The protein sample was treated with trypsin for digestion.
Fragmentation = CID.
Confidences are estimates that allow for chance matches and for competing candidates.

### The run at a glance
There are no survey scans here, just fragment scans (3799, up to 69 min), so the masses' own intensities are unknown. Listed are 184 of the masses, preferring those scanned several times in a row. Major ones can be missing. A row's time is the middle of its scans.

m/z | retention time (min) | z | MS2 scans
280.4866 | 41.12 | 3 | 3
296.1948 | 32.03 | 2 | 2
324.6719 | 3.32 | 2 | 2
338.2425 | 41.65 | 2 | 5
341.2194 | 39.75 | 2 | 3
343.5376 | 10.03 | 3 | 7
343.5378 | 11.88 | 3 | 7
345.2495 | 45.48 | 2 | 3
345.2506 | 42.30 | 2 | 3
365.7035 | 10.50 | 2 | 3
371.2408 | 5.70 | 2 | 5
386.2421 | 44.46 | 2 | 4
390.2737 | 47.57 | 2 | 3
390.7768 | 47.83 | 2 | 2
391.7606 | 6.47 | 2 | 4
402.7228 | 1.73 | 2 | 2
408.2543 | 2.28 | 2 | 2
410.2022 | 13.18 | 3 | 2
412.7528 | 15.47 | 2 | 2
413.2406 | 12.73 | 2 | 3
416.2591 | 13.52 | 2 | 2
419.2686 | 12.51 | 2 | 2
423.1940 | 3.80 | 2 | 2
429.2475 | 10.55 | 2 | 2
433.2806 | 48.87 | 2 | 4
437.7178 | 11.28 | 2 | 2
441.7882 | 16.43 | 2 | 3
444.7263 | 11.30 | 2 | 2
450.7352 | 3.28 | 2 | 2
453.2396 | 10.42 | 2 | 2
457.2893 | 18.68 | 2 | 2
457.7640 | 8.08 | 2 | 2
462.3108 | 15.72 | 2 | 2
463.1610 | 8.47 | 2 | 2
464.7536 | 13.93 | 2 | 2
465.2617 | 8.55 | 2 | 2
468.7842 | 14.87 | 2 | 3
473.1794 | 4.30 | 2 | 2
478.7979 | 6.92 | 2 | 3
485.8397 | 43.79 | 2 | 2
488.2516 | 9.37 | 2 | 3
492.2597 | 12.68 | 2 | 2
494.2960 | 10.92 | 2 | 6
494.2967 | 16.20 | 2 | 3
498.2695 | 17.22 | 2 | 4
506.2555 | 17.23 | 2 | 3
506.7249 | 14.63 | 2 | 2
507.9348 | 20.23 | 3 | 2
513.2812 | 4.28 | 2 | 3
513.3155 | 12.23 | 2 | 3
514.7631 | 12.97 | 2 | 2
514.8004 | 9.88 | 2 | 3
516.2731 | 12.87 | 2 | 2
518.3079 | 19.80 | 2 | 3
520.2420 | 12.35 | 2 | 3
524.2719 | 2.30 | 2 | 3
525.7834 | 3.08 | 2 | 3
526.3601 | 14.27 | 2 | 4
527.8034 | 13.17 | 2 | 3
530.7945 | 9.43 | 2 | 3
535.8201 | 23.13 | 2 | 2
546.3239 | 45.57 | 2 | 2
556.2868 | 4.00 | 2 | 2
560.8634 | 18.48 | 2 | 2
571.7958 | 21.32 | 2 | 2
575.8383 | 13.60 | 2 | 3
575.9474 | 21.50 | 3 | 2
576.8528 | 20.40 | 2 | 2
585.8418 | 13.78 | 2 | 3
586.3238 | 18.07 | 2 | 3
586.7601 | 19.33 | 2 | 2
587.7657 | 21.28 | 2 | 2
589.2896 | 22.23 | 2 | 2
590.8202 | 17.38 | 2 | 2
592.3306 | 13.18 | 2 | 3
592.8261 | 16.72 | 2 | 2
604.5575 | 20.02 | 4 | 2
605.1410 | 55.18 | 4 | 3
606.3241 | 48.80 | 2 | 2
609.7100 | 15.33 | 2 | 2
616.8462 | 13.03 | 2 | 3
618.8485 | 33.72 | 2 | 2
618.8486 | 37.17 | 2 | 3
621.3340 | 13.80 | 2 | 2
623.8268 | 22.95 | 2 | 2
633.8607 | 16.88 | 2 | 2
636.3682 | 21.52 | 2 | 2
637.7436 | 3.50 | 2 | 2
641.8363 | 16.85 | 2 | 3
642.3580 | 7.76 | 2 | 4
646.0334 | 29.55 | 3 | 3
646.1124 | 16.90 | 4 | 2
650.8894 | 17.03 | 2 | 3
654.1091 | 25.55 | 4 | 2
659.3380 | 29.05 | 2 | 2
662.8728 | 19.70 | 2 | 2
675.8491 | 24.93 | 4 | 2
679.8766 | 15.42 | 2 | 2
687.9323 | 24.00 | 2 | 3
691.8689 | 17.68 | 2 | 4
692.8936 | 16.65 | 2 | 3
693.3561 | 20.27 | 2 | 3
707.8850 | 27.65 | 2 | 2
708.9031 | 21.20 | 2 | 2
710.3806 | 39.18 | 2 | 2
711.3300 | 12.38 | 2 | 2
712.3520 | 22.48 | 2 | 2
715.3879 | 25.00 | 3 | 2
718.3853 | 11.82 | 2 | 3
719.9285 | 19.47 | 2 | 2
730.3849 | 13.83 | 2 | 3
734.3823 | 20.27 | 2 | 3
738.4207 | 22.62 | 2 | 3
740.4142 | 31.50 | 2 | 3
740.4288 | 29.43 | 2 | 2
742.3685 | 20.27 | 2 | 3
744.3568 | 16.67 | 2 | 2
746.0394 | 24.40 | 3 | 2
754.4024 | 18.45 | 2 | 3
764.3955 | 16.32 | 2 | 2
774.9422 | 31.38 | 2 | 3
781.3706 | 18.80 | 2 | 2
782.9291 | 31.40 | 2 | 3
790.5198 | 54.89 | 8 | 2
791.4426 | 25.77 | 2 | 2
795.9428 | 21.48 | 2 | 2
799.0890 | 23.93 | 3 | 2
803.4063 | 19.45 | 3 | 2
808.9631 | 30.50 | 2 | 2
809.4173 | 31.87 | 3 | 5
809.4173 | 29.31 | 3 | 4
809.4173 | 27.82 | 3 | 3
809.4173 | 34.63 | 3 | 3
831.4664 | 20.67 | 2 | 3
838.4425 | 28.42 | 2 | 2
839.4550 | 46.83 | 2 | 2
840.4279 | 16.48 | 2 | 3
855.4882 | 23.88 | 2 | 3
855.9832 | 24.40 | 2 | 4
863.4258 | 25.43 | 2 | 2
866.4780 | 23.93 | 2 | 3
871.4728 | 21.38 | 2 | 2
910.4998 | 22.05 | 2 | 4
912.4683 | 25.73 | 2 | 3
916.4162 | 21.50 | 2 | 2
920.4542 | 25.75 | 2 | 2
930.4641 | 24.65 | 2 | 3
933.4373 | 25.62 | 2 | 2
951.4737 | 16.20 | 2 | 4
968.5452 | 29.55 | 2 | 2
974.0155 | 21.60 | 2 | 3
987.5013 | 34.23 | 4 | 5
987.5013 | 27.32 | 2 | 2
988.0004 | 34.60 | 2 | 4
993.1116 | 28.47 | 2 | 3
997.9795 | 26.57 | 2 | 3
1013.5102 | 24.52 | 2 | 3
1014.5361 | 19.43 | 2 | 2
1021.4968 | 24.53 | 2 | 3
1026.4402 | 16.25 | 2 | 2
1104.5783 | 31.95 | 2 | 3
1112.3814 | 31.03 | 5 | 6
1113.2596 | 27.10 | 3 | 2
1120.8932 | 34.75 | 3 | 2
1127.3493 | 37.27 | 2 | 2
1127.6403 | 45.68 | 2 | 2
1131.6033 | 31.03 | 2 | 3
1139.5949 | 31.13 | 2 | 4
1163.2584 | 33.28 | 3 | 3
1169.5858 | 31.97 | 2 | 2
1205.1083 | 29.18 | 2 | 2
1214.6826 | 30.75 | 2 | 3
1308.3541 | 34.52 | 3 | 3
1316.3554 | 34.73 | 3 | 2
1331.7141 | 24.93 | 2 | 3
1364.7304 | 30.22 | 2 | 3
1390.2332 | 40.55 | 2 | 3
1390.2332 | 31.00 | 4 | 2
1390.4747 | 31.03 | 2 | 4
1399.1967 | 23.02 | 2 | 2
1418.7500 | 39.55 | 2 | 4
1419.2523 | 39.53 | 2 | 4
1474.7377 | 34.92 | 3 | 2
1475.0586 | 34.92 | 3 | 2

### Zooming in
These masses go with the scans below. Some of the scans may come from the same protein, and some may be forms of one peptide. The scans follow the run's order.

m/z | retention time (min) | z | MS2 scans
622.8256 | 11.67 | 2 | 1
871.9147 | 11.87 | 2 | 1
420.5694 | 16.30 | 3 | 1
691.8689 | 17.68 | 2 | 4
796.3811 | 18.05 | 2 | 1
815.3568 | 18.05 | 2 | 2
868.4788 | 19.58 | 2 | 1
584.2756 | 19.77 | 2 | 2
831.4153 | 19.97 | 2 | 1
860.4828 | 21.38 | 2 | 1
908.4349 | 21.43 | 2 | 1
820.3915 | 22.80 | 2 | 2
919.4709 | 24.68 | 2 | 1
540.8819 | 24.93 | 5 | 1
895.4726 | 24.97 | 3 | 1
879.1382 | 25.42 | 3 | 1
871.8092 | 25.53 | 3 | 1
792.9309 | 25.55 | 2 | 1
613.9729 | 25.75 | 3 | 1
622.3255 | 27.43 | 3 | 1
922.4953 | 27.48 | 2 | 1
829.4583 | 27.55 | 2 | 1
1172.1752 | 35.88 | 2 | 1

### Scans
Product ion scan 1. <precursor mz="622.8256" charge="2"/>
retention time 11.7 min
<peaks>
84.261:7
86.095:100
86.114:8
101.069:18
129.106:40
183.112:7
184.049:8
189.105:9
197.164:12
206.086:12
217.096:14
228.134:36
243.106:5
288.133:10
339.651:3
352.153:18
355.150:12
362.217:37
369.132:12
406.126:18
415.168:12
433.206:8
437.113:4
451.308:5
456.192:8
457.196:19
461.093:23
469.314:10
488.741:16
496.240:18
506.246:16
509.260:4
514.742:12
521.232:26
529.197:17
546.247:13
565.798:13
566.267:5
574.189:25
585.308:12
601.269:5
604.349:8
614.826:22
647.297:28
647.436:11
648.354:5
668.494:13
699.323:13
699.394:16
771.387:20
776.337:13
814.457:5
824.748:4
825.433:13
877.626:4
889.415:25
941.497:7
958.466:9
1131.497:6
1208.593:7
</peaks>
Sequence: NLKIETNPC[Carbamidomethyl]R
Match confidence: very strong, 99%
Competing matches: none in contention
Peak assignments: y4 (546.247); y5 (647.297); y6 (776.337); y7 (889.415); y8^2+ (509.260); y9^2+ (565.798); b2 (228.134); b4 (469.314); b6 (699.394); b4-H2O (451.308); imm. L/I (86.095)

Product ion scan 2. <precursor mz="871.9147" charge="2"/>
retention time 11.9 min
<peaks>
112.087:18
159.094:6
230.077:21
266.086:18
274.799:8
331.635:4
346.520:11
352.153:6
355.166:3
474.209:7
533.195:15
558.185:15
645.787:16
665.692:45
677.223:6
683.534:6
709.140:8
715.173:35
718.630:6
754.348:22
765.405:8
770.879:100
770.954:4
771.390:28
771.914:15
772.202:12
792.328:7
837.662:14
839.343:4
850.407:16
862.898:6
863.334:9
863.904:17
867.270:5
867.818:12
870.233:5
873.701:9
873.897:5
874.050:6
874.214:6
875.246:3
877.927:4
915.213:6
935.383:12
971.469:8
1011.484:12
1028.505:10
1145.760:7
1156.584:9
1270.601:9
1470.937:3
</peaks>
Sequence: SDNRNQGYQATAYVR
Match confidence: strong, 90%
Competing matches: none in contention
Peak assignments: y8 (971.469); y9 (1028.505); y10 (1156.584); y11 (1270.601); y13^2+ (770.879); b8 (935.383); y9-NH3 (1011.484); p-H2O^2+ (862.898); imm. R-NH3 (112.087)

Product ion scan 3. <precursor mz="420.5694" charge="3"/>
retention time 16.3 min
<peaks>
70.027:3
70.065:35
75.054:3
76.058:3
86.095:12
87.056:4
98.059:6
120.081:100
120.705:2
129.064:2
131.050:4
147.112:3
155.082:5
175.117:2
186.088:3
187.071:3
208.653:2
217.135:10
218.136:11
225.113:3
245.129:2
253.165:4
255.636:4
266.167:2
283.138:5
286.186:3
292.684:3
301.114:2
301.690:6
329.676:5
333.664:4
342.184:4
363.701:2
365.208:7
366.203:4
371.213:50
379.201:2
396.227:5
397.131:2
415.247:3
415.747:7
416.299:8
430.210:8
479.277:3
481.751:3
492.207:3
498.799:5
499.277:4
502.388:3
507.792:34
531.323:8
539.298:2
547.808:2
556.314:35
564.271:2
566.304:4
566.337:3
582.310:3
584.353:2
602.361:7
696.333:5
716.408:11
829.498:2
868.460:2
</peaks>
Sequence: FPGQLNADLRK isolated at M+1
Match confidence: strong, 90%
Competing matches: none in contention
Peak assignments: y1 (147.112); y3 (416.299); y3^2+ (208.653); y4 (531.323); y4^2+ (266.167); y5 (602.361); y5^2+ (301.690); y6 (716.408); y7 (829.498); y7^2+ (415.247); y8^2+ (479.277); y9^2+ (507.792); y10^2+ (556.314); y10^3+ (371.213); b2 (245.129); b4 (430.210); y2-NH3 (286.186); y5-H2O (584.353); y5-H2O^2+ (292.684); y9-NH3^2+ (499.277); y10-NH3^2+ (547.808); a2 (217.135); int. PG (155.082); int. GQ (186.088); int. AD (187.071); int. PGQ (283.138); int. NAD (301.114); int. PGQL (396.227); imm. P (70.065); imm. L/I (86.095); imm. N (87.056); imm. F (120.081); y7^2+ 13C (415.747)

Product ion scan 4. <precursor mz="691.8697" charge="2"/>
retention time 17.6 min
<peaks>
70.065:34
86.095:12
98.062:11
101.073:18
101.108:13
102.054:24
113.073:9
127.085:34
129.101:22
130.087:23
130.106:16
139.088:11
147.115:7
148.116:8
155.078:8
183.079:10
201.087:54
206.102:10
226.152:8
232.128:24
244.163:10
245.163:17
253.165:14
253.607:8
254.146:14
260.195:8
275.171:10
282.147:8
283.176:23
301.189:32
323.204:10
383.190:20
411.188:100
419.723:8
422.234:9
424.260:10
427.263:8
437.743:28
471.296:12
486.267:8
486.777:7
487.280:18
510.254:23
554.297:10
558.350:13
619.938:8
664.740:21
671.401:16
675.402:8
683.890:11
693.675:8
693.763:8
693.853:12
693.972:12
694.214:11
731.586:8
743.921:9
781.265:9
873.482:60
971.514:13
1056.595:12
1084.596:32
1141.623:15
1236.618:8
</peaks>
Sequence: [Gln->pyro-Glu]-QVAEVPPKEFQK
Match confidence: very strong, 99%
Competing matches: none in contention
Peak assignments: y1 (147.115); y2 (275.171); y3 (422.234); y7 (873.482); y8^2+ (486.777); b3 (282.147); b4 (411.188); b5 (510.254); b11 (1236.618); y1-H2O (129.101); y1-NH3 (130.087); a3 (254.146); a4 (383.190); imm. P (70.065); imm. K (101.108); imm. E (102.054)

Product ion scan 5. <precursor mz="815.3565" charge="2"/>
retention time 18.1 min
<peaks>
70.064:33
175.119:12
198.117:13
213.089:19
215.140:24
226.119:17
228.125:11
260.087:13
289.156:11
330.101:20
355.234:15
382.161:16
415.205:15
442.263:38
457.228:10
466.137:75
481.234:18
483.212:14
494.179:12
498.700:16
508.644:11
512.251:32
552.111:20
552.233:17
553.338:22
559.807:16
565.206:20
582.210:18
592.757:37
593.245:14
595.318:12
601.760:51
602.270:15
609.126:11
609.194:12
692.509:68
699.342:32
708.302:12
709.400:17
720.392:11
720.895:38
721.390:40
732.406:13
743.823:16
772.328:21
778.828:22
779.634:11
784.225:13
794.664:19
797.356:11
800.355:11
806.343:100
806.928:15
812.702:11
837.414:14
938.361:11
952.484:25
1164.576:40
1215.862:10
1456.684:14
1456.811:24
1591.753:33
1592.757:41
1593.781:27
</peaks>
Sequence: GSAPDVPMQNYGSLR with a potassium ion in place of a proton (+37.956 Da); the site is not settled
Match confidence: very weak, 35%
Competing matches: another sequence or form [moderate, 65%]
Peak assignments: y1 (175.119); y5 (595.318); y7 (837.414); y10 (1164.576); b5 (466.137); b6 (565.206); p-H2O^2+ (806.343); imm. P (70.064)

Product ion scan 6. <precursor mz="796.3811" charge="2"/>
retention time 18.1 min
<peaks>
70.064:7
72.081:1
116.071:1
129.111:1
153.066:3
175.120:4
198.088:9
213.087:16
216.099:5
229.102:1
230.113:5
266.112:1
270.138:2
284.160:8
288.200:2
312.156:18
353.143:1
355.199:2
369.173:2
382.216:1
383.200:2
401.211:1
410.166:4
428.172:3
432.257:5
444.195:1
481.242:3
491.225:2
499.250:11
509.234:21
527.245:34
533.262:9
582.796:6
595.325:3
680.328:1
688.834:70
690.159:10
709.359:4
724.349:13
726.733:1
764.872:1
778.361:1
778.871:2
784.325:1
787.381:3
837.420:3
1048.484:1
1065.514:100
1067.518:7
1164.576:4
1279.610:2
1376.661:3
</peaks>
Sequence: GSAPDVPMQNYGSLR
Match confidence: very strong, 99%
Competing matches: none in contention
Peak assignments: y1 (175.120); y2 (288.200); y4 (432.257); y5 (595.325); y6 (709.359); y7 (837.420); y9 (1065.514); y9^2+ (533.262); y10 (1164.576); y10^2+ (582.796); y11 (1279.610); y12 (1376.661); y12^2+ (688.834); y13^2+ (724.349); b3 (216.099); b5 (428.172); b6 (527.245); y9-NH3 (1048.484); y12-NH3^2+ (680.328); b3-H2O (198.088); b5-H2O (410.166); b6-H2O (509.234); a6 (499.250); p-H2O^2+ (787.381); int. PD (213.087); int. PM (229.102); int. PDV (312.156); imm. P (70.064); imm. V (72.081)

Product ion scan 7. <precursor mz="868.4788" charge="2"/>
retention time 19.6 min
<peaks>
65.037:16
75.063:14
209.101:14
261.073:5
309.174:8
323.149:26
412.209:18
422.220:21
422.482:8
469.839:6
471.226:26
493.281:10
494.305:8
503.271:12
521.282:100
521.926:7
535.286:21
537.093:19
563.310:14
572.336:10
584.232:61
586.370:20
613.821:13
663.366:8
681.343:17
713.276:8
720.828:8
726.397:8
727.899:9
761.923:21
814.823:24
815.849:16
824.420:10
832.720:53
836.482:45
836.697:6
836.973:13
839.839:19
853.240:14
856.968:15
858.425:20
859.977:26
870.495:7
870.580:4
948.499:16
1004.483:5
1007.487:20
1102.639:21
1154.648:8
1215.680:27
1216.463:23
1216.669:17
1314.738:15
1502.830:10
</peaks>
Sequence: VNAHVPVNVVATIQM[Oxidation]K
Match confidence: strong, 90%
Competing matches: none in contention
Peak assignments: y4 (535.286); y11 (1215.680); y13^2+ (726.397); y14^2+ (761.923); b4 (422.220); b5 (521.282); b13 (1314.738); y5-CH4SO (572.336); b5-H2O (503.271); p-CH4SO^2+ (836.482); p-NH3^2+ (859.977); int. NAH (323.149)

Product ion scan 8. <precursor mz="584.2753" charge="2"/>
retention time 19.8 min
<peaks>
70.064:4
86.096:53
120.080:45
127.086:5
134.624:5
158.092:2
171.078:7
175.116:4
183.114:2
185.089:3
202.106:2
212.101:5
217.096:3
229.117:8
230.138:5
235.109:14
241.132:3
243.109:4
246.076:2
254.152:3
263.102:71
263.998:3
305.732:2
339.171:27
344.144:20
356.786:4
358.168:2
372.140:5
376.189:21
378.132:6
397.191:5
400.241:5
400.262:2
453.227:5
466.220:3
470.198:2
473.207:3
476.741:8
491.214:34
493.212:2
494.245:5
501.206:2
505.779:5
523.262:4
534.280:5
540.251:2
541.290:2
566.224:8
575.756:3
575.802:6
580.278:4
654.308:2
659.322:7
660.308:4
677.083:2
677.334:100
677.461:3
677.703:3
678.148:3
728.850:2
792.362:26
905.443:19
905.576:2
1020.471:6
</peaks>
Sequence: FDIDPGFNSR
Match confidence: very strong, 99%
Competing matches: none in contention
Peak assignments: y1 (175.116); y4 (523.262); y5 (580.278); y6 (677.334); y6^2+ (339.171); y8 (905.443); y8^2+ (453.227); y9 (1020.471); b2 (263.102); b3 (376.189); b4 (491.214); b7 (792.362); y1-NH3 (158.092); y6-H2O (659.322); y6-NH3 (660.308); b4-H2O (473.207); a2 (235.109); p-NH3^2+ (575.756); int. DI (229.117); int. DID (344.144); imm. P (70.064); imm. L/I (86.096); imm. F (120.080)

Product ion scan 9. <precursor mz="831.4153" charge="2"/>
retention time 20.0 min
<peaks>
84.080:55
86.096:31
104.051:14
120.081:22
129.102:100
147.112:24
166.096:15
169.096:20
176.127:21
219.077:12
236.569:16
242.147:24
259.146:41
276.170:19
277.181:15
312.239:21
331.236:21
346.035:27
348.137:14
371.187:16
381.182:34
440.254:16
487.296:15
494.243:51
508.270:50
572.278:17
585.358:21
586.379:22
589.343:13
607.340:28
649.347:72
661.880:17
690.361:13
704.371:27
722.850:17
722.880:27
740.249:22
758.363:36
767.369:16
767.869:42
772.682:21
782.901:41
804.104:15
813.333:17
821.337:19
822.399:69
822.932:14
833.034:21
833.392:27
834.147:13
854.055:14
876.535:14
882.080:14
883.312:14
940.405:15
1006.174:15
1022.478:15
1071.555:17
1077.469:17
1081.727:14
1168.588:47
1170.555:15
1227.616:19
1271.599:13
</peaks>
Sequence: MSFKPVYSDVPIEK with a sodium ion in place of a proton (+21.982 Da) (unlocalised)
Match confidence: strong, 90%
Competing matches: none in contention
Peak assignments: y1 (147.112); y4 (508.270); y5 (607.340); y9 (1071.555); y10 (1168.588); b2 (219.077); b4 (494.243); b6 (690.361); b13^2+ (758.363); y1-H2O (129.102); y5-H2O (589.343); y6-H2O (704.371); b3-H2O (348.137); p-H2O^2+ (822.399); imm. K-NH3 (84.080); imm. L/I (86.096); imm. M (104.051); imm. F (120.081)

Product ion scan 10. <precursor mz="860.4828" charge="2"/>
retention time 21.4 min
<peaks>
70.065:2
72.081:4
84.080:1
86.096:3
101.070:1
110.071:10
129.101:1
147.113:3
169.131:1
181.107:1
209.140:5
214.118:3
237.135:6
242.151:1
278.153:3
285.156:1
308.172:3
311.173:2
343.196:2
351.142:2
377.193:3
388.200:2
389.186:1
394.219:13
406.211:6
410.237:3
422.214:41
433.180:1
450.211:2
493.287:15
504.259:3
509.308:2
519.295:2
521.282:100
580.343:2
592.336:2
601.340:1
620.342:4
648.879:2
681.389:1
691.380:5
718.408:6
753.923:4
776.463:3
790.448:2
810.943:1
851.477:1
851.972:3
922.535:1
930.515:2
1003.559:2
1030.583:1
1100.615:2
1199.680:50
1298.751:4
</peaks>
Compared with scan 7, this peptide measures about 15.99 Da lighter. Recurring here: scan 7's b4 and b5. Moved by the same mass, divided by the ion's charge: that scan's y4 to 519.295, y11 to 1199.680, y13^2+ to 718.408, y14^2+ to 753.923.
Sequence: VNAHVPVNVVATIQMK
Match confidence: very strong, 99%
Competing matches: none in contention
Peak assignments: y1 (147.113); y2 (278.153); y3 (406.211); y4 (519.295); y5 (620.342); y6 (691.380); y7 (790.448); y9 (1003.559); y11 (1199.680); y12 (1298.751); y13^2+ (718.408); y14^2+ (753.923); y15^2+ (810.943); b2 (214.118); b3 (285.156); b4 (422.214); b5 (521.282); b9 (930.515); b11 (1100.615); b12^2+ (601.340); y1-H2O (129.101); y3-H2O (388.200); y3-NH3 (389.186); b5-NH3 (504.259); b12-H2O^2+ (592.336); b13-H2O^2+ (648.879); a4 (394.219); a5 (493.287); p-H2O^2+ (851.477); p-NH3^2+ (851.972); int. HV-CO (209.140); int. HV (237.135); int. IQ (242.151); int. AHV (308.172); int. PVN (311.173); int. TIQ (343.196); int. VPVN (410.237); int. PVNVV (509.308); int. PVNVVA (580.343); imm. P (70.065); imm. V (72.081); imm. K-NH3 (84.080); imm. L/I (86.096); imm. Q (101.070); imm. H (110.071)

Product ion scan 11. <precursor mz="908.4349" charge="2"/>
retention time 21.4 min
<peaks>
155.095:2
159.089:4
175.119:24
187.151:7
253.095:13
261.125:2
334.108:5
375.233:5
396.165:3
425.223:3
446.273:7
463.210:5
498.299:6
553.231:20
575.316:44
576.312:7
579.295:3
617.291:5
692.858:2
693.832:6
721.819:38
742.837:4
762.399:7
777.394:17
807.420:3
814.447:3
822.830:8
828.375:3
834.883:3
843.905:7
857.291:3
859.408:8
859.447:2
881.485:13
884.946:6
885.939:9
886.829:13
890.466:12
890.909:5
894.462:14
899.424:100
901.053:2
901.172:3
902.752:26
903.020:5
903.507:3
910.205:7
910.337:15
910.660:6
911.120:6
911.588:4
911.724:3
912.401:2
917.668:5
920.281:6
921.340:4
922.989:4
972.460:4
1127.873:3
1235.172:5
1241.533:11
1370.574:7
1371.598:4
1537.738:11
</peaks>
Sequence: no confident match

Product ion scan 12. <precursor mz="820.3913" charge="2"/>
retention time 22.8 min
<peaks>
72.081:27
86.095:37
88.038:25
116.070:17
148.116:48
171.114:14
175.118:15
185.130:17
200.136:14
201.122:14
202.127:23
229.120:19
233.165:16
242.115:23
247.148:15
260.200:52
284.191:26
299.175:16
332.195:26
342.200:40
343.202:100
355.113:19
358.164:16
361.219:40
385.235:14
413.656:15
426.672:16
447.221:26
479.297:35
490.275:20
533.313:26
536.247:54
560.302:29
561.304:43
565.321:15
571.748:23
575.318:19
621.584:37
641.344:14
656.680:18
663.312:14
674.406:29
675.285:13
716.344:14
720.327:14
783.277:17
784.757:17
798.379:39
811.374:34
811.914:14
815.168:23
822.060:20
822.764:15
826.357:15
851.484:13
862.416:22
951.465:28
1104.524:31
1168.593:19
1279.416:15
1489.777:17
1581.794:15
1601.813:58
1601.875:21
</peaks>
Sequence: AVLVDLEPGTMDSVR plus a potassium ion in place of a proton (+37.956 Da), site not determined
Match confidence: very weak, 30%
Competing matches: another sequence or form [moderate, 70%]
Peak assignments: y1 (175.118); y3 (361.219); y8 (862.416); y10 (1104.524); b2 (171.114); b5 (536.247); y3-H2O (343.202); p-H2O^2+ (811.374); imm. V (72.081); imm. L/I (86.095)

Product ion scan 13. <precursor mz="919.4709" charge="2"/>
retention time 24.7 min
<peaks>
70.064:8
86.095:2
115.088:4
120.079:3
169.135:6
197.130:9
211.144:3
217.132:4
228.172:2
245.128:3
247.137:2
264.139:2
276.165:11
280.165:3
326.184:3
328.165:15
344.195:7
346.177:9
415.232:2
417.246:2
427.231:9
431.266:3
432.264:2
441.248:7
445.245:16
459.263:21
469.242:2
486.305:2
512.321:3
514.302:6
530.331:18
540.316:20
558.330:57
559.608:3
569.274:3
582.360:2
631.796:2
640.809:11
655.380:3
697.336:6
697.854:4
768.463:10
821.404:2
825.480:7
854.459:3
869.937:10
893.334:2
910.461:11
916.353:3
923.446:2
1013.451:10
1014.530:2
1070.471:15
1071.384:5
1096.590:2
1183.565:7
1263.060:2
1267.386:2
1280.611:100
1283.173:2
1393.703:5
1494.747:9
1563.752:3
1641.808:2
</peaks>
Sequence: VPFTLPLGPSSSSYETR
Match confidence: very strong, 99%
Competing matches: none in contention
Peak assignments: y2 (276.165); y9 (1013.451); y10 (1070.471); y11 (1183.565); y12 (1280.611); y12^2+ (640.809); y13 (1393.703); y14 (1494.747); y15 (1641.808); y15^2+ (821.404); y16^2+ (869.937); b2 (197.130); b3 (344.195); b4 (445.245); b5 (558.330); b6 (655.380); b7 (768.463); b8 (825.480); b11 (1096.590); y12-H2O^2+ (631.796); b3-H2O (326.184); b4-H2O (427.231); b5-H2O (540.316); a2 (169.135); a4 (417.246); a5 (530.331); p-H2O^2+ (910.461); int. LP (211.144); int. PF-CO (217.132); int. PF (245.128); int. PFT-H2O (328.165); int. PFT (346.177); imm. P (70.064); imm. L/I (86.095); imm. F (120.079)

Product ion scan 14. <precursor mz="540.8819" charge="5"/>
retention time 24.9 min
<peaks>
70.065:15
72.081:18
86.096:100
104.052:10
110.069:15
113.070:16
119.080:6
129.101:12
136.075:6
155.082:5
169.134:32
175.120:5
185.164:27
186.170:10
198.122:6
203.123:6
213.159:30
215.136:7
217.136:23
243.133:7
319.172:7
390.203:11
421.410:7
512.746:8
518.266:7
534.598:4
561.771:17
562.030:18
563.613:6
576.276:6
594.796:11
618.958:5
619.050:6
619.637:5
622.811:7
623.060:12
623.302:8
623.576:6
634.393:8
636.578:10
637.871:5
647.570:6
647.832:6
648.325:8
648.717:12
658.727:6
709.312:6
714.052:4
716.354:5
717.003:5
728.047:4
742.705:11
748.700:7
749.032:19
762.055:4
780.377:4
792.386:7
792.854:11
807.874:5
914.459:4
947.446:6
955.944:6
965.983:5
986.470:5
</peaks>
Sequence: IVLMPVHTDADIDKIQLEIQAGSR and a potassium ion in place of a proton (+37.956 Da), position not fixed by the fragments
Match confidence: weak, 40%
Competing matches: another sequence or form [weak, 60%]
Peak assignments: y1 (175.120); y3 (319.172); y4 (390.203); y5 (518.266); y19^3+ (716.354); y20^3+ (748.700); y21^3+ (792.386); b2 (213.159); b16^2+ (914.459); y17-NH3^2+ (947.446); a2 (185.164); imm. P (70.065); imm. V (72.081); imm. L/I (86.096); imm. M (104.052); imm. H (110.069)

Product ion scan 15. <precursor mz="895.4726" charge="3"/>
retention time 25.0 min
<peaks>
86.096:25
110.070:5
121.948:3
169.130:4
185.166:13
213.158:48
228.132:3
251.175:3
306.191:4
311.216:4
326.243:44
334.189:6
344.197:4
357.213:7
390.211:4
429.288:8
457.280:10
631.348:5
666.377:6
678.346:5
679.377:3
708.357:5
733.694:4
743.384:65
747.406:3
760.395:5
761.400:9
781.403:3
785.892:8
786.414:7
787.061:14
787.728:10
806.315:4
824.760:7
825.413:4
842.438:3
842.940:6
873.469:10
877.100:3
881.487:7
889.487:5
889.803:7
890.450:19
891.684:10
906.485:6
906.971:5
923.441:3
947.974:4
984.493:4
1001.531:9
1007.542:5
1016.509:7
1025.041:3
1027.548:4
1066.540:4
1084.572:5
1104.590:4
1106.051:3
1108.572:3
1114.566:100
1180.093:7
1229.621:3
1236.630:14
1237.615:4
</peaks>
Sequence: IVLMPVHTDADIDKIQLEIQAGSR with a sodium ion in place of a proton (+21.982 Da); the site is not settled
Match confidence: strong, 90%
Competing matches: none in contention
Peak assignments: y4 (390.211); y6 (631.348); y7 (760.395); y8 (873.469); y9 (1001.531); y12^2+ (679.377); y17^2+ (947.974); y18^2+ (1016.509); y20^2+ (1114.566); y21^2+ (1180.093); y21^3+ (787.061); y22^2+ (1236.630); y22^3+ (824.760); b2 (213.158); b3 (326.243); b4 (457.280); b14^2+ (785.892); b15^2+ (842.438); b16^2+ (906.485); b18^2+ (1027.548); y9-NH3 (984.493); y20-NH3^2+ (1106.051); a2 (185.166); a4 (429.288); p-H2O^3+ (889.487); p-NH3^3+ (889.803); int. PVH (334.189); int. VLM (344.197); int. IDK (357.213); imm. L/I (86.096); imm. H (110.070); b15^2+ 13C (842.940)

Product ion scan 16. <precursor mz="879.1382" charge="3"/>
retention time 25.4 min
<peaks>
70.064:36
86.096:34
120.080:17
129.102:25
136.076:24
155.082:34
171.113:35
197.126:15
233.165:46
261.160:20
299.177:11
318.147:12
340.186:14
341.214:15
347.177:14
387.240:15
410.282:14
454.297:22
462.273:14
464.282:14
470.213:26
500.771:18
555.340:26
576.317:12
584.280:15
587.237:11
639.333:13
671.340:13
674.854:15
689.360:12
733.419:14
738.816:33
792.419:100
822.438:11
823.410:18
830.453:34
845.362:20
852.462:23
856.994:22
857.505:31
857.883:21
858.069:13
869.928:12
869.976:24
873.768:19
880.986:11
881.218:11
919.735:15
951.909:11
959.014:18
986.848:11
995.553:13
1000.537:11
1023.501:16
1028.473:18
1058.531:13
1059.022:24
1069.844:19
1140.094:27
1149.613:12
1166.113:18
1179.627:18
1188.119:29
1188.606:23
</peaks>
Sequence: FLPGYAAGASELPLKVHETAVMALK with a sodium ion in place of a proton (+21.982 Da) (unlocalised)
Match confidence: very weak, 35%
Competing matches: another sequence or form [moderate, 65%]
Peak assignments: y4 (462.273); y7 (733.419); y23^2+ (1188.119); y23^3+ (792.419); b2 (261.160); b23^2+ (1188.606); y1-H2O (129.102); y23-NH3^2+ (1179.627); a2 (233.165); imm. P (70.064); imm. L/I (86.096); imm. F (120.080); imm. Y (136.076)

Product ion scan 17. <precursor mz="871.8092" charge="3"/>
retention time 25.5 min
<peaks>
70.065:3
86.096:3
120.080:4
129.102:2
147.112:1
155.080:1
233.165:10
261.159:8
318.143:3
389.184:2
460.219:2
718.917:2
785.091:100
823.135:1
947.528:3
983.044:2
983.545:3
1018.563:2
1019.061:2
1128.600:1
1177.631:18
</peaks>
Sequence: FLPGYAAGASELPLKVHETAVMALK
Match confidence: strong, 90%
Competing matches: none in contention
Peak assignments: y1 (147.112); y13^2+ (718.917); y18^2+ (947.528); y19^2+ (983.044); y20^2+ (1018.563); y22^2+ (1128.600); y23^3+ (785.091); b2 (261.159); y1-H2O (129.102); a2 (233.165); int. PGY (318.143); int. PGYA (389.184); int. PGYAA (460.219); imm. P (70.065); imm. L/I (86.096); imm. F (120.080); y19^2+ 13C (983.545); y20^2+ 13C (1019.061)

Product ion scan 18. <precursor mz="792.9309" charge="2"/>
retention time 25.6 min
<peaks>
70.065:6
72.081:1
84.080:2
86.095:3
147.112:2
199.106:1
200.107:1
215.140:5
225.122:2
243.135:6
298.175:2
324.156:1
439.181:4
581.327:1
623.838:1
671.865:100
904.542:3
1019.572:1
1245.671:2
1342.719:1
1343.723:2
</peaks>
Sequence: ELPPEDPLLSAYIK
Match confidence: strong, 90%
Competing matches: none in contention
Peak assignments: y1 (147.112); y5 (581.327); y8 (904.542); y9 (1019.572); y11 (1245.671); y12 (1342.719); y12^2+ (671.865); b2 (243.135); b2-H2O (225.122); a2 (215.140); int. PPE (324.156); int. PPED (439.181); imm. P (70.065); imm. K-NH3 (84.080); imm. L/I (86.095)

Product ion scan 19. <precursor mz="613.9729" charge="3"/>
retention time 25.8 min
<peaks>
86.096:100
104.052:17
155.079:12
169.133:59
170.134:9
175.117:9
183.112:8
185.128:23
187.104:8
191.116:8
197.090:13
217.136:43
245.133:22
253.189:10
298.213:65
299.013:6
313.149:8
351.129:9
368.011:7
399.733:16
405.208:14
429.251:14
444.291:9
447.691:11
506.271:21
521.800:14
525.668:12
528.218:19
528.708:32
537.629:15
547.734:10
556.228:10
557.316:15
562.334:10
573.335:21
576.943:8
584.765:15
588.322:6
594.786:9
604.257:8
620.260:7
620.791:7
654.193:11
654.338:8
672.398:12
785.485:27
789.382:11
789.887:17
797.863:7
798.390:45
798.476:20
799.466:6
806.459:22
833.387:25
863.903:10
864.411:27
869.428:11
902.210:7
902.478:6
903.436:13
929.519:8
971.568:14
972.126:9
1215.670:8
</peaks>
Sequence: LMANSAGSVADLVEVGIR with a potassium ion in place of a proton (+37.956 Da) (unlocalised)
Match confidence: weak, 40%
Competing matches: another sequence or form [weak, 60%]
Peak assignments: y1 (175.117); y4 (444.291); y5 (573.335); y6 (672.398); y7 (785.485); y16^2+ (798.390); y17^2+ (863.903); b2 (245.133); y16-H2O^2+ (789.382); y16-NH3^2+ (789.887); a2 (217.136); imm. L/I (86.096); imm. M (104.052)

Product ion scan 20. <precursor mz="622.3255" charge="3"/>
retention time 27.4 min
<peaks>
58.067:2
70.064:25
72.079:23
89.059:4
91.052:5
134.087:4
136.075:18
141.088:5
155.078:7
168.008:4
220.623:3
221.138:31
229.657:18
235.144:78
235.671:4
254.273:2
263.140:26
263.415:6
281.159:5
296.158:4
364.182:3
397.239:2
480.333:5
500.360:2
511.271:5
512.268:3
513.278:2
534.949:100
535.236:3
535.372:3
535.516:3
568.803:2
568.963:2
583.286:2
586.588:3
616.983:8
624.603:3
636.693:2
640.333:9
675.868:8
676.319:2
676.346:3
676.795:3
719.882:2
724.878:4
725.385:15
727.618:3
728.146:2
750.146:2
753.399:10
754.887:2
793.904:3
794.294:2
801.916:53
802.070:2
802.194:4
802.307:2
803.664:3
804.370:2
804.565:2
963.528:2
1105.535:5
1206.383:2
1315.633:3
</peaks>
Sequence: YVPGVALVLGFSEAHQR + a sodium ion in place of a proton (+21.982 Da) (site open)
Match confidence: very weak, 25%
Competing matches: another sequence or form [moderate, 75%]
Peak assignments: y3^2+ (220.623); y4 (511.271); y10^2+ (583.286); y13^2+ (724.878); y14^2+ (753.399); y15^2+ (801.916); y15^3+ (534.949); b2 (263.140); a2 (235.144); imm. P (70.064); imm. V (72.079); imm. Y (136.075)

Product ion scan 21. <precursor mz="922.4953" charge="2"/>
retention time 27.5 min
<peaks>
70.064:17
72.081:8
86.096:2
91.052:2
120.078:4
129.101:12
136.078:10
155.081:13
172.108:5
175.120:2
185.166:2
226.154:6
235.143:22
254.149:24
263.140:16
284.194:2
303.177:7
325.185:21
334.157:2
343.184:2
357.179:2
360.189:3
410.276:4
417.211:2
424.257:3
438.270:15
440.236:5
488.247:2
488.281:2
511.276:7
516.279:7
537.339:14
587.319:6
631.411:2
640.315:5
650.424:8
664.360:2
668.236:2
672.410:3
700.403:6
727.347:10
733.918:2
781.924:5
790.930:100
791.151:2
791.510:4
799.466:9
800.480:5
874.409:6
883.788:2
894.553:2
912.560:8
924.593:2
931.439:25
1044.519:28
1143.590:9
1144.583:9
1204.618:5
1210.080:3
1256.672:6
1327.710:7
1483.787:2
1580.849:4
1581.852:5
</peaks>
Sequence: YVPGVALVLGFSEAHQR isolated at M+1
Match confidence: very strong, 99%
Competing matches: none in contention
Peak assignments: y1 (175.120); y2 (303.177); y3 (440.236); y4 (511.276); y5 (640.315); y6 (727.347); y7 (874.409); y8 (931.439); y9 (1044.519); y10 (1143.590); y11 (1256.672); y12 (1327.710); y12^2+ (664.360); y14 (1483.787); y15 (1580.849); y15^2+ (790.930); b2 (263.140); b3 (360.189); b4 (417.211); b5 (516.279); b6 (587.319); b7 (700.403); b8 (799.466); b9 (912.560); y15-H2O^2+ (781.924); b9-H2O (894.553); a2 (235.143); a7 (672.410); int. PG (155.081); int. VPG (254.149); int. VAL (284.194); int. PGVA (325.185); int. PGVAL (438.270); int. PGVALV (537.339); imm. P (70.064); imm. V (72.081); imm. L/I (86.096); imm. F (120.078); imm. Y (136.078); y15 13C (1581.852)

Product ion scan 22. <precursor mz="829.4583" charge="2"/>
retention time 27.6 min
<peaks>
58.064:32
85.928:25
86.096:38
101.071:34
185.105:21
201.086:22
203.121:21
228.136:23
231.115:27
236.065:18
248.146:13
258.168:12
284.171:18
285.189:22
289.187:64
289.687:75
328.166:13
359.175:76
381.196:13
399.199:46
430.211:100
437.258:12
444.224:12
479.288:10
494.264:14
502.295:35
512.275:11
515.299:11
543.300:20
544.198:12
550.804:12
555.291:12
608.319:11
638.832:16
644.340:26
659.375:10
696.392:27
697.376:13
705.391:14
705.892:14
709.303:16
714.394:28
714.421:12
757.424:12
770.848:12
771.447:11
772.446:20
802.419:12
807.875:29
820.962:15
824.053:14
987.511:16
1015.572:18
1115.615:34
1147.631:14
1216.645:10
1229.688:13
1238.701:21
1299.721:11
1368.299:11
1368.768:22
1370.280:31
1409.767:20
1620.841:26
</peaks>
Sequence: MVQAITLEIFLN[Deamidated]HK
Match confidence: strong, 95%
Competing matches: none in contention
Peak assignments: y2 (284.171); y3 (399.199); y4 (512.275); y6 (772.446); y9 (1115.615); y11 (1299.721); y12^2+ (714.394); b2 (231.115); b3 (359.175); b4 (430.211); b5 (543.300); b6 (644.340); b7 (757.424); y12-H2O (1409.767); y12-H2O^2+ (705.391); y12-NH3^2+ (705.892); a2 (203.121); a5 (515.299); imm. L/I (86.096); imm. Q (101.071)

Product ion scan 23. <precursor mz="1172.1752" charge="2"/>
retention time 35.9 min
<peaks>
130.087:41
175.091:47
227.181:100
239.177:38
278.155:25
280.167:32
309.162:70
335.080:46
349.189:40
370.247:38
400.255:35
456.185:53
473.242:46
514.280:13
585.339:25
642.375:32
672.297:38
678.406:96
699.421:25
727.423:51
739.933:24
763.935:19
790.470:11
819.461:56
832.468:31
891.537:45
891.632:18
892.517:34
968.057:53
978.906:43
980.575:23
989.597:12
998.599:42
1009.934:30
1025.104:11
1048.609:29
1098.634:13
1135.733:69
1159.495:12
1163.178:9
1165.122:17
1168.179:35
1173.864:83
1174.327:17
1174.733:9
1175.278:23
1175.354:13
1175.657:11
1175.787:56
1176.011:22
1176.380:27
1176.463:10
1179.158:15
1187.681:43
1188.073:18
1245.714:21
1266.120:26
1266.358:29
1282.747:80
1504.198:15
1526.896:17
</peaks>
Sequence: AVIFETRPALALITTIANVAMK
Match confidence: moderate, 70%
Competing matches: another sequence or form [very weak, 30%]
Peak assignments: y2 (278.155); y3 (349.189); y12 (1245.714); y15 (1526.896); y17^2+ (892.517); b10 (1098.634); b11^2+ (585.339); b12 (1282.747); b17^2+ (891.537); y1-NH3 (130.087); b14-H2O^2+ (739.933); b15-H2O^2+ (790.470); b20-NH3^2+ (1025.104); p-H2O^2+ (1163.178)

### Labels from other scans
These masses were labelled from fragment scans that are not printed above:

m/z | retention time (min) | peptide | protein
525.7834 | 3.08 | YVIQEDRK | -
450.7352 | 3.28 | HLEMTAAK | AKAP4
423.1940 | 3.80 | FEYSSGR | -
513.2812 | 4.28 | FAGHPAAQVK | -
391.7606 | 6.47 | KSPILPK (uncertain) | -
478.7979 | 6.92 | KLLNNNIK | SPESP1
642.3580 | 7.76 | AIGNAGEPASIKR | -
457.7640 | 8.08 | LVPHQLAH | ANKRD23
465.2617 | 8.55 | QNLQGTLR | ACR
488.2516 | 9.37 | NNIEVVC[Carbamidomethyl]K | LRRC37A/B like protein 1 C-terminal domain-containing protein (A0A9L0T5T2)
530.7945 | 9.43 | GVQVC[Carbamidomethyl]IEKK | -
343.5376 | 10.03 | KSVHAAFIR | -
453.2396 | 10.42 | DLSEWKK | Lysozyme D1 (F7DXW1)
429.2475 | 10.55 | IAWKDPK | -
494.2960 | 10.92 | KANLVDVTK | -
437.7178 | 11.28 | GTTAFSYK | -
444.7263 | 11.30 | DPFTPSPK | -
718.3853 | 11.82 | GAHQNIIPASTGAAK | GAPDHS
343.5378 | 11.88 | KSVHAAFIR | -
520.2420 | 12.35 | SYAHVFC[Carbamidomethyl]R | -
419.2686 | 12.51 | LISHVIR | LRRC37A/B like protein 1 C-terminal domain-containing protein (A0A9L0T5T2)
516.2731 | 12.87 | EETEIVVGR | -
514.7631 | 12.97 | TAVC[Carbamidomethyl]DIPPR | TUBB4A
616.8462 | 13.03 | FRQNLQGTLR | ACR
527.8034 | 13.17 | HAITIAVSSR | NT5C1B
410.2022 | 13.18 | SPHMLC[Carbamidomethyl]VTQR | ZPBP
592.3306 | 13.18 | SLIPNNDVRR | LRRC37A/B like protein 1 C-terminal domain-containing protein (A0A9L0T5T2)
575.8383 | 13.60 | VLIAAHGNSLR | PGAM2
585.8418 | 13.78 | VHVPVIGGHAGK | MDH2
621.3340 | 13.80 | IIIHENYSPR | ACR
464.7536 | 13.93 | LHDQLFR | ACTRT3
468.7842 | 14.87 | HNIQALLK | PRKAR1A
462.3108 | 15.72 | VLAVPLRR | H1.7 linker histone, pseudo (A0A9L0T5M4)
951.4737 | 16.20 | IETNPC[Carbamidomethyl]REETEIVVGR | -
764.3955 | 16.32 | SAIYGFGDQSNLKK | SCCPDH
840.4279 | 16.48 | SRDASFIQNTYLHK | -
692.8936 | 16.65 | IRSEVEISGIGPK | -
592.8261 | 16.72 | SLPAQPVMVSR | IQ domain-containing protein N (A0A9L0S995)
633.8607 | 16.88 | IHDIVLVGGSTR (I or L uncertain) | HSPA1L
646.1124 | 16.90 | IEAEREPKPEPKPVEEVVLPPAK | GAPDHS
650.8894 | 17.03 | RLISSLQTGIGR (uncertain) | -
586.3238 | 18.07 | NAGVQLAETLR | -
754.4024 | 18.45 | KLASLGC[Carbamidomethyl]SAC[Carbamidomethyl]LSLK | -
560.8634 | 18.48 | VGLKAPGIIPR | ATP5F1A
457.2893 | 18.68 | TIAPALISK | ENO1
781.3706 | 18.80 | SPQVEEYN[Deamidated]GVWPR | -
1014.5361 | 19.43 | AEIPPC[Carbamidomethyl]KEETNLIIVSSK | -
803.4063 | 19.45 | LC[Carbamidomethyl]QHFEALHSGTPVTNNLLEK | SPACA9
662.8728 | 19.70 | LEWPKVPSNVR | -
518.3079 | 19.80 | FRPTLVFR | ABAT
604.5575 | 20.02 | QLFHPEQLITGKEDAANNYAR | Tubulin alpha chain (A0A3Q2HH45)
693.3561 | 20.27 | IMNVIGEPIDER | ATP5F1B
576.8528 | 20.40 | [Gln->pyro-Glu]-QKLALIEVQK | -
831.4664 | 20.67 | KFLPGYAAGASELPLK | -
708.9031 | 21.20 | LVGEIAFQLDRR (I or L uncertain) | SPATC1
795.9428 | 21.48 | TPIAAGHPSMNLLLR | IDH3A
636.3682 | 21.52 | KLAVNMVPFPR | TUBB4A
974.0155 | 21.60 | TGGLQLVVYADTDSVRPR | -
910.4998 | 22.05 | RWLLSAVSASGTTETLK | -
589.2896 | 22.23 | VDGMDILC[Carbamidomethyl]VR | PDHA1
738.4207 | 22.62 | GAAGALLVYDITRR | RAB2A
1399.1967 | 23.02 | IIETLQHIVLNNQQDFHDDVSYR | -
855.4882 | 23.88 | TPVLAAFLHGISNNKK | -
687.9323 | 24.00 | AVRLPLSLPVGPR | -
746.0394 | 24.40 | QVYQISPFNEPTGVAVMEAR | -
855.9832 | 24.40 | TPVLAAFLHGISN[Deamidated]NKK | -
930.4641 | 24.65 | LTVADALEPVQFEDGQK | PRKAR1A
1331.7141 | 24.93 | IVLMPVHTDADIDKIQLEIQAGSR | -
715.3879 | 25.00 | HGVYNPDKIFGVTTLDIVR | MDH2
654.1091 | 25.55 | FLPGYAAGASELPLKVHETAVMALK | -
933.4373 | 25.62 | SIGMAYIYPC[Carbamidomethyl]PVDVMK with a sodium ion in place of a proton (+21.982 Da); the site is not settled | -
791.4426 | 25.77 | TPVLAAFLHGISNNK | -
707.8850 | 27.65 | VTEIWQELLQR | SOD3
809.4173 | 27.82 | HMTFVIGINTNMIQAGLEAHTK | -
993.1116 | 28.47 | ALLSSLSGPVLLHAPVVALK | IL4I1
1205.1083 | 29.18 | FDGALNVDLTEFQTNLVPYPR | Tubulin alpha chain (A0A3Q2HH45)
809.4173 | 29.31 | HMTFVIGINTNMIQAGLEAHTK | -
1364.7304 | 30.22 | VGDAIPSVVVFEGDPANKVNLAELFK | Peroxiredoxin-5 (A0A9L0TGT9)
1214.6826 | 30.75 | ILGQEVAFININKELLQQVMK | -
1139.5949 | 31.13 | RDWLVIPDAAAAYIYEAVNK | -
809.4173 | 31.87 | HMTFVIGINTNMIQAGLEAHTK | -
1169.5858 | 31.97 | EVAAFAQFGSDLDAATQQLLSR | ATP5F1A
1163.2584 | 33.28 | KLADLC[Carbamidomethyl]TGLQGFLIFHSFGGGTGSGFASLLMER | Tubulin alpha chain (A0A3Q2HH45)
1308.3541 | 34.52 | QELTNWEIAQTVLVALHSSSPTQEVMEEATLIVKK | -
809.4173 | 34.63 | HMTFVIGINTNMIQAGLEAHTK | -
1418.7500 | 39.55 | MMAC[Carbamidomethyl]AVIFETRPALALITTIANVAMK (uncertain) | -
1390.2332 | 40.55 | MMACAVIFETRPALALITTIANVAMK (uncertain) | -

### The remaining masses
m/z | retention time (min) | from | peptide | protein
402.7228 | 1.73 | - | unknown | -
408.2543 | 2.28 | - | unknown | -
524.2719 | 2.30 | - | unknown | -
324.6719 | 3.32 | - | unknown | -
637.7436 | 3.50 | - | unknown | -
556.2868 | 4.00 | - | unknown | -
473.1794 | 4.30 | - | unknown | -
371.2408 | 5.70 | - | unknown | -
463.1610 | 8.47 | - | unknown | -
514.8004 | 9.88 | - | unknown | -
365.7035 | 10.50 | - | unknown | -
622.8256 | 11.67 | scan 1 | NLKIETNPC[Carbamidomethyl]R | -
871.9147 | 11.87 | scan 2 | SDNRNQGYQATAYVR | -
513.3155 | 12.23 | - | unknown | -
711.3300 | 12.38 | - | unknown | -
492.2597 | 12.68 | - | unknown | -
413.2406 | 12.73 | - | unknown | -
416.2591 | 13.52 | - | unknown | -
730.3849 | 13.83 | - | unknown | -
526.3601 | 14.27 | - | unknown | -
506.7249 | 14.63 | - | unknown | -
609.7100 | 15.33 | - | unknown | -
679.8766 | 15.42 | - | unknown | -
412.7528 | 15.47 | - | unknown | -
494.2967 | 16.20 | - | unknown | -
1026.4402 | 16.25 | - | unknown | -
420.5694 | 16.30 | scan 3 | FPGQLNADLRK isolated at M+1 | TUBB4A
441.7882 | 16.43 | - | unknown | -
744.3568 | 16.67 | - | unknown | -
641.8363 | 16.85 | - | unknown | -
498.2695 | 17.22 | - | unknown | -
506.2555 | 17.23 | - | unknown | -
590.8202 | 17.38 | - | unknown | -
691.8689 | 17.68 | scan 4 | [Gln->pyro-Glu]-QVAEVPPKEFQK | -
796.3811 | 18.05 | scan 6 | GSAPDVPMQNYGSLR | -
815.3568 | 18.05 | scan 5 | GSAPDVPMQNYGSLR and a potassium ion in place of a proton (+37.956 Da), position not fixed by the fragments (only a guess) | -
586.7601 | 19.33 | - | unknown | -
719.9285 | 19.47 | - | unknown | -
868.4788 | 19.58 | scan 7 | VNAHVPVNVVATIQM[Oxidation]K | -
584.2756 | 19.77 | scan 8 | FDIDPGFNSR | -
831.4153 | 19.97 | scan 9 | MSFKPVYSDVPIEK with a sodium ion in place of a proton (+21.982 Da) (unlocalised) | -
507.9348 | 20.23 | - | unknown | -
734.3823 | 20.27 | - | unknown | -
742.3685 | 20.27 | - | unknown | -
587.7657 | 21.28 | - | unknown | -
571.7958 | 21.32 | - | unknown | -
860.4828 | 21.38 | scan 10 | VNAHVPVNVVATIQMK | -
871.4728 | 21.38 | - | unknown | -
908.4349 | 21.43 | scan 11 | unknown | -
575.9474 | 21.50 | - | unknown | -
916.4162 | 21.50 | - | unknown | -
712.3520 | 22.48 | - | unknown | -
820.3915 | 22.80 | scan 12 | AVLVDLEPGTMDSVR with a potassium ion in place of a proton (+37.956 Da) (unlocalised) (only a guess) | TUBB4A, if the peptide is right
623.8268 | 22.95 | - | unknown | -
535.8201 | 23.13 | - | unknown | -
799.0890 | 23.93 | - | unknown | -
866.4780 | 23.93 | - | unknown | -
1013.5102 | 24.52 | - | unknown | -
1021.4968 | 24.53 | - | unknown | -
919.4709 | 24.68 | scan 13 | VPFTLPLGPSSSSYETR | -
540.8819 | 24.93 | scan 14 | IVLMPVHTDADIDKIQLEIQAGSR plus a potassium ion in place of a proton (+37.956 Da), site not determined (only a guess) | -
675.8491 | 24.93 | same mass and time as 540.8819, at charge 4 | IVLMPVHTDADIDKIQLEIQAGSR with a potassium ion in place of a proton (+37.956 Da) (unlocalised) (only a guess) | -
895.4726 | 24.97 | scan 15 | IVLMPVHTDADIDKIQLEIQAGSR and a sodium ion in place of a proton (+21.982 Da), position not fixed by the fragments | -
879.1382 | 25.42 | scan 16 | FLPGYAAGASELPLKVHETAVMALK plus a sodium ion in place of a proton (+21.982 Da), site not determined (only a guess) | -
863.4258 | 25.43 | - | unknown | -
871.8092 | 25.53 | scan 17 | FLPGYAAGASELPLKVHETAVMALK | -
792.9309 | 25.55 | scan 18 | ELPPEDPLLSAYIK | -
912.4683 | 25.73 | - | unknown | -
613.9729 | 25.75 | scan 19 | LMANSAGSVADLVEVGIR and a potassium ion in place of a proton (+37.956 Da), position not fixed by the fragments (only a guess) | -
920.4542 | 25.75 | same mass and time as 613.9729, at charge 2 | LMANSAGSVADLVEVGIR + a potassium ion in place of a proton (+37.956 Da) (site open) (only a guess) | -
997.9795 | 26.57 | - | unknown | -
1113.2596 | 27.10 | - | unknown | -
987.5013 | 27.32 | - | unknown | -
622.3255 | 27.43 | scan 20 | YVPGVALVLGFSEAHQR with a sodium ion in place of a proton (+21.982 Da) (unlocalised) (only a guess) | -
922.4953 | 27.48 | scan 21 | YVPGVALVLGFSEAHQR isolated at M+1 | -
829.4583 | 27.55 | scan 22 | MVQAITLEIFLN[Deamidated]HK | -
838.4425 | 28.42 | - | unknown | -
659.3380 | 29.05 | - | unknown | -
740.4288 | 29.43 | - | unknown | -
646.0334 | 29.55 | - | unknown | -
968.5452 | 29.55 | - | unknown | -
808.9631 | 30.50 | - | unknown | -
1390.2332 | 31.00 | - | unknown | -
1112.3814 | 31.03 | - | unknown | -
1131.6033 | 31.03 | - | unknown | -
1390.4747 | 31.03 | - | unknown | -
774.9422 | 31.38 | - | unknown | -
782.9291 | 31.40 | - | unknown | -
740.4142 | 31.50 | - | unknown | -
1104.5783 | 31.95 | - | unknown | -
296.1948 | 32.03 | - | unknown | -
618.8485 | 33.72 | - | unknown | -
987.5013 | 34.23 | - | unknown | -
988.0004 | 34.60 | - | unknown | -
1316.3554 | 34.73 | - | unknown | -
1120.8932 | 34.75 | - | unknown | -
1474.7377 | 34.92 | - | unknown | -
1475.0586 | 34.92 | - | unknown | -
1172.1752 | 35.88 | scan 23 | AVIFETRPALALITTIANVAMK (uncertain) | -
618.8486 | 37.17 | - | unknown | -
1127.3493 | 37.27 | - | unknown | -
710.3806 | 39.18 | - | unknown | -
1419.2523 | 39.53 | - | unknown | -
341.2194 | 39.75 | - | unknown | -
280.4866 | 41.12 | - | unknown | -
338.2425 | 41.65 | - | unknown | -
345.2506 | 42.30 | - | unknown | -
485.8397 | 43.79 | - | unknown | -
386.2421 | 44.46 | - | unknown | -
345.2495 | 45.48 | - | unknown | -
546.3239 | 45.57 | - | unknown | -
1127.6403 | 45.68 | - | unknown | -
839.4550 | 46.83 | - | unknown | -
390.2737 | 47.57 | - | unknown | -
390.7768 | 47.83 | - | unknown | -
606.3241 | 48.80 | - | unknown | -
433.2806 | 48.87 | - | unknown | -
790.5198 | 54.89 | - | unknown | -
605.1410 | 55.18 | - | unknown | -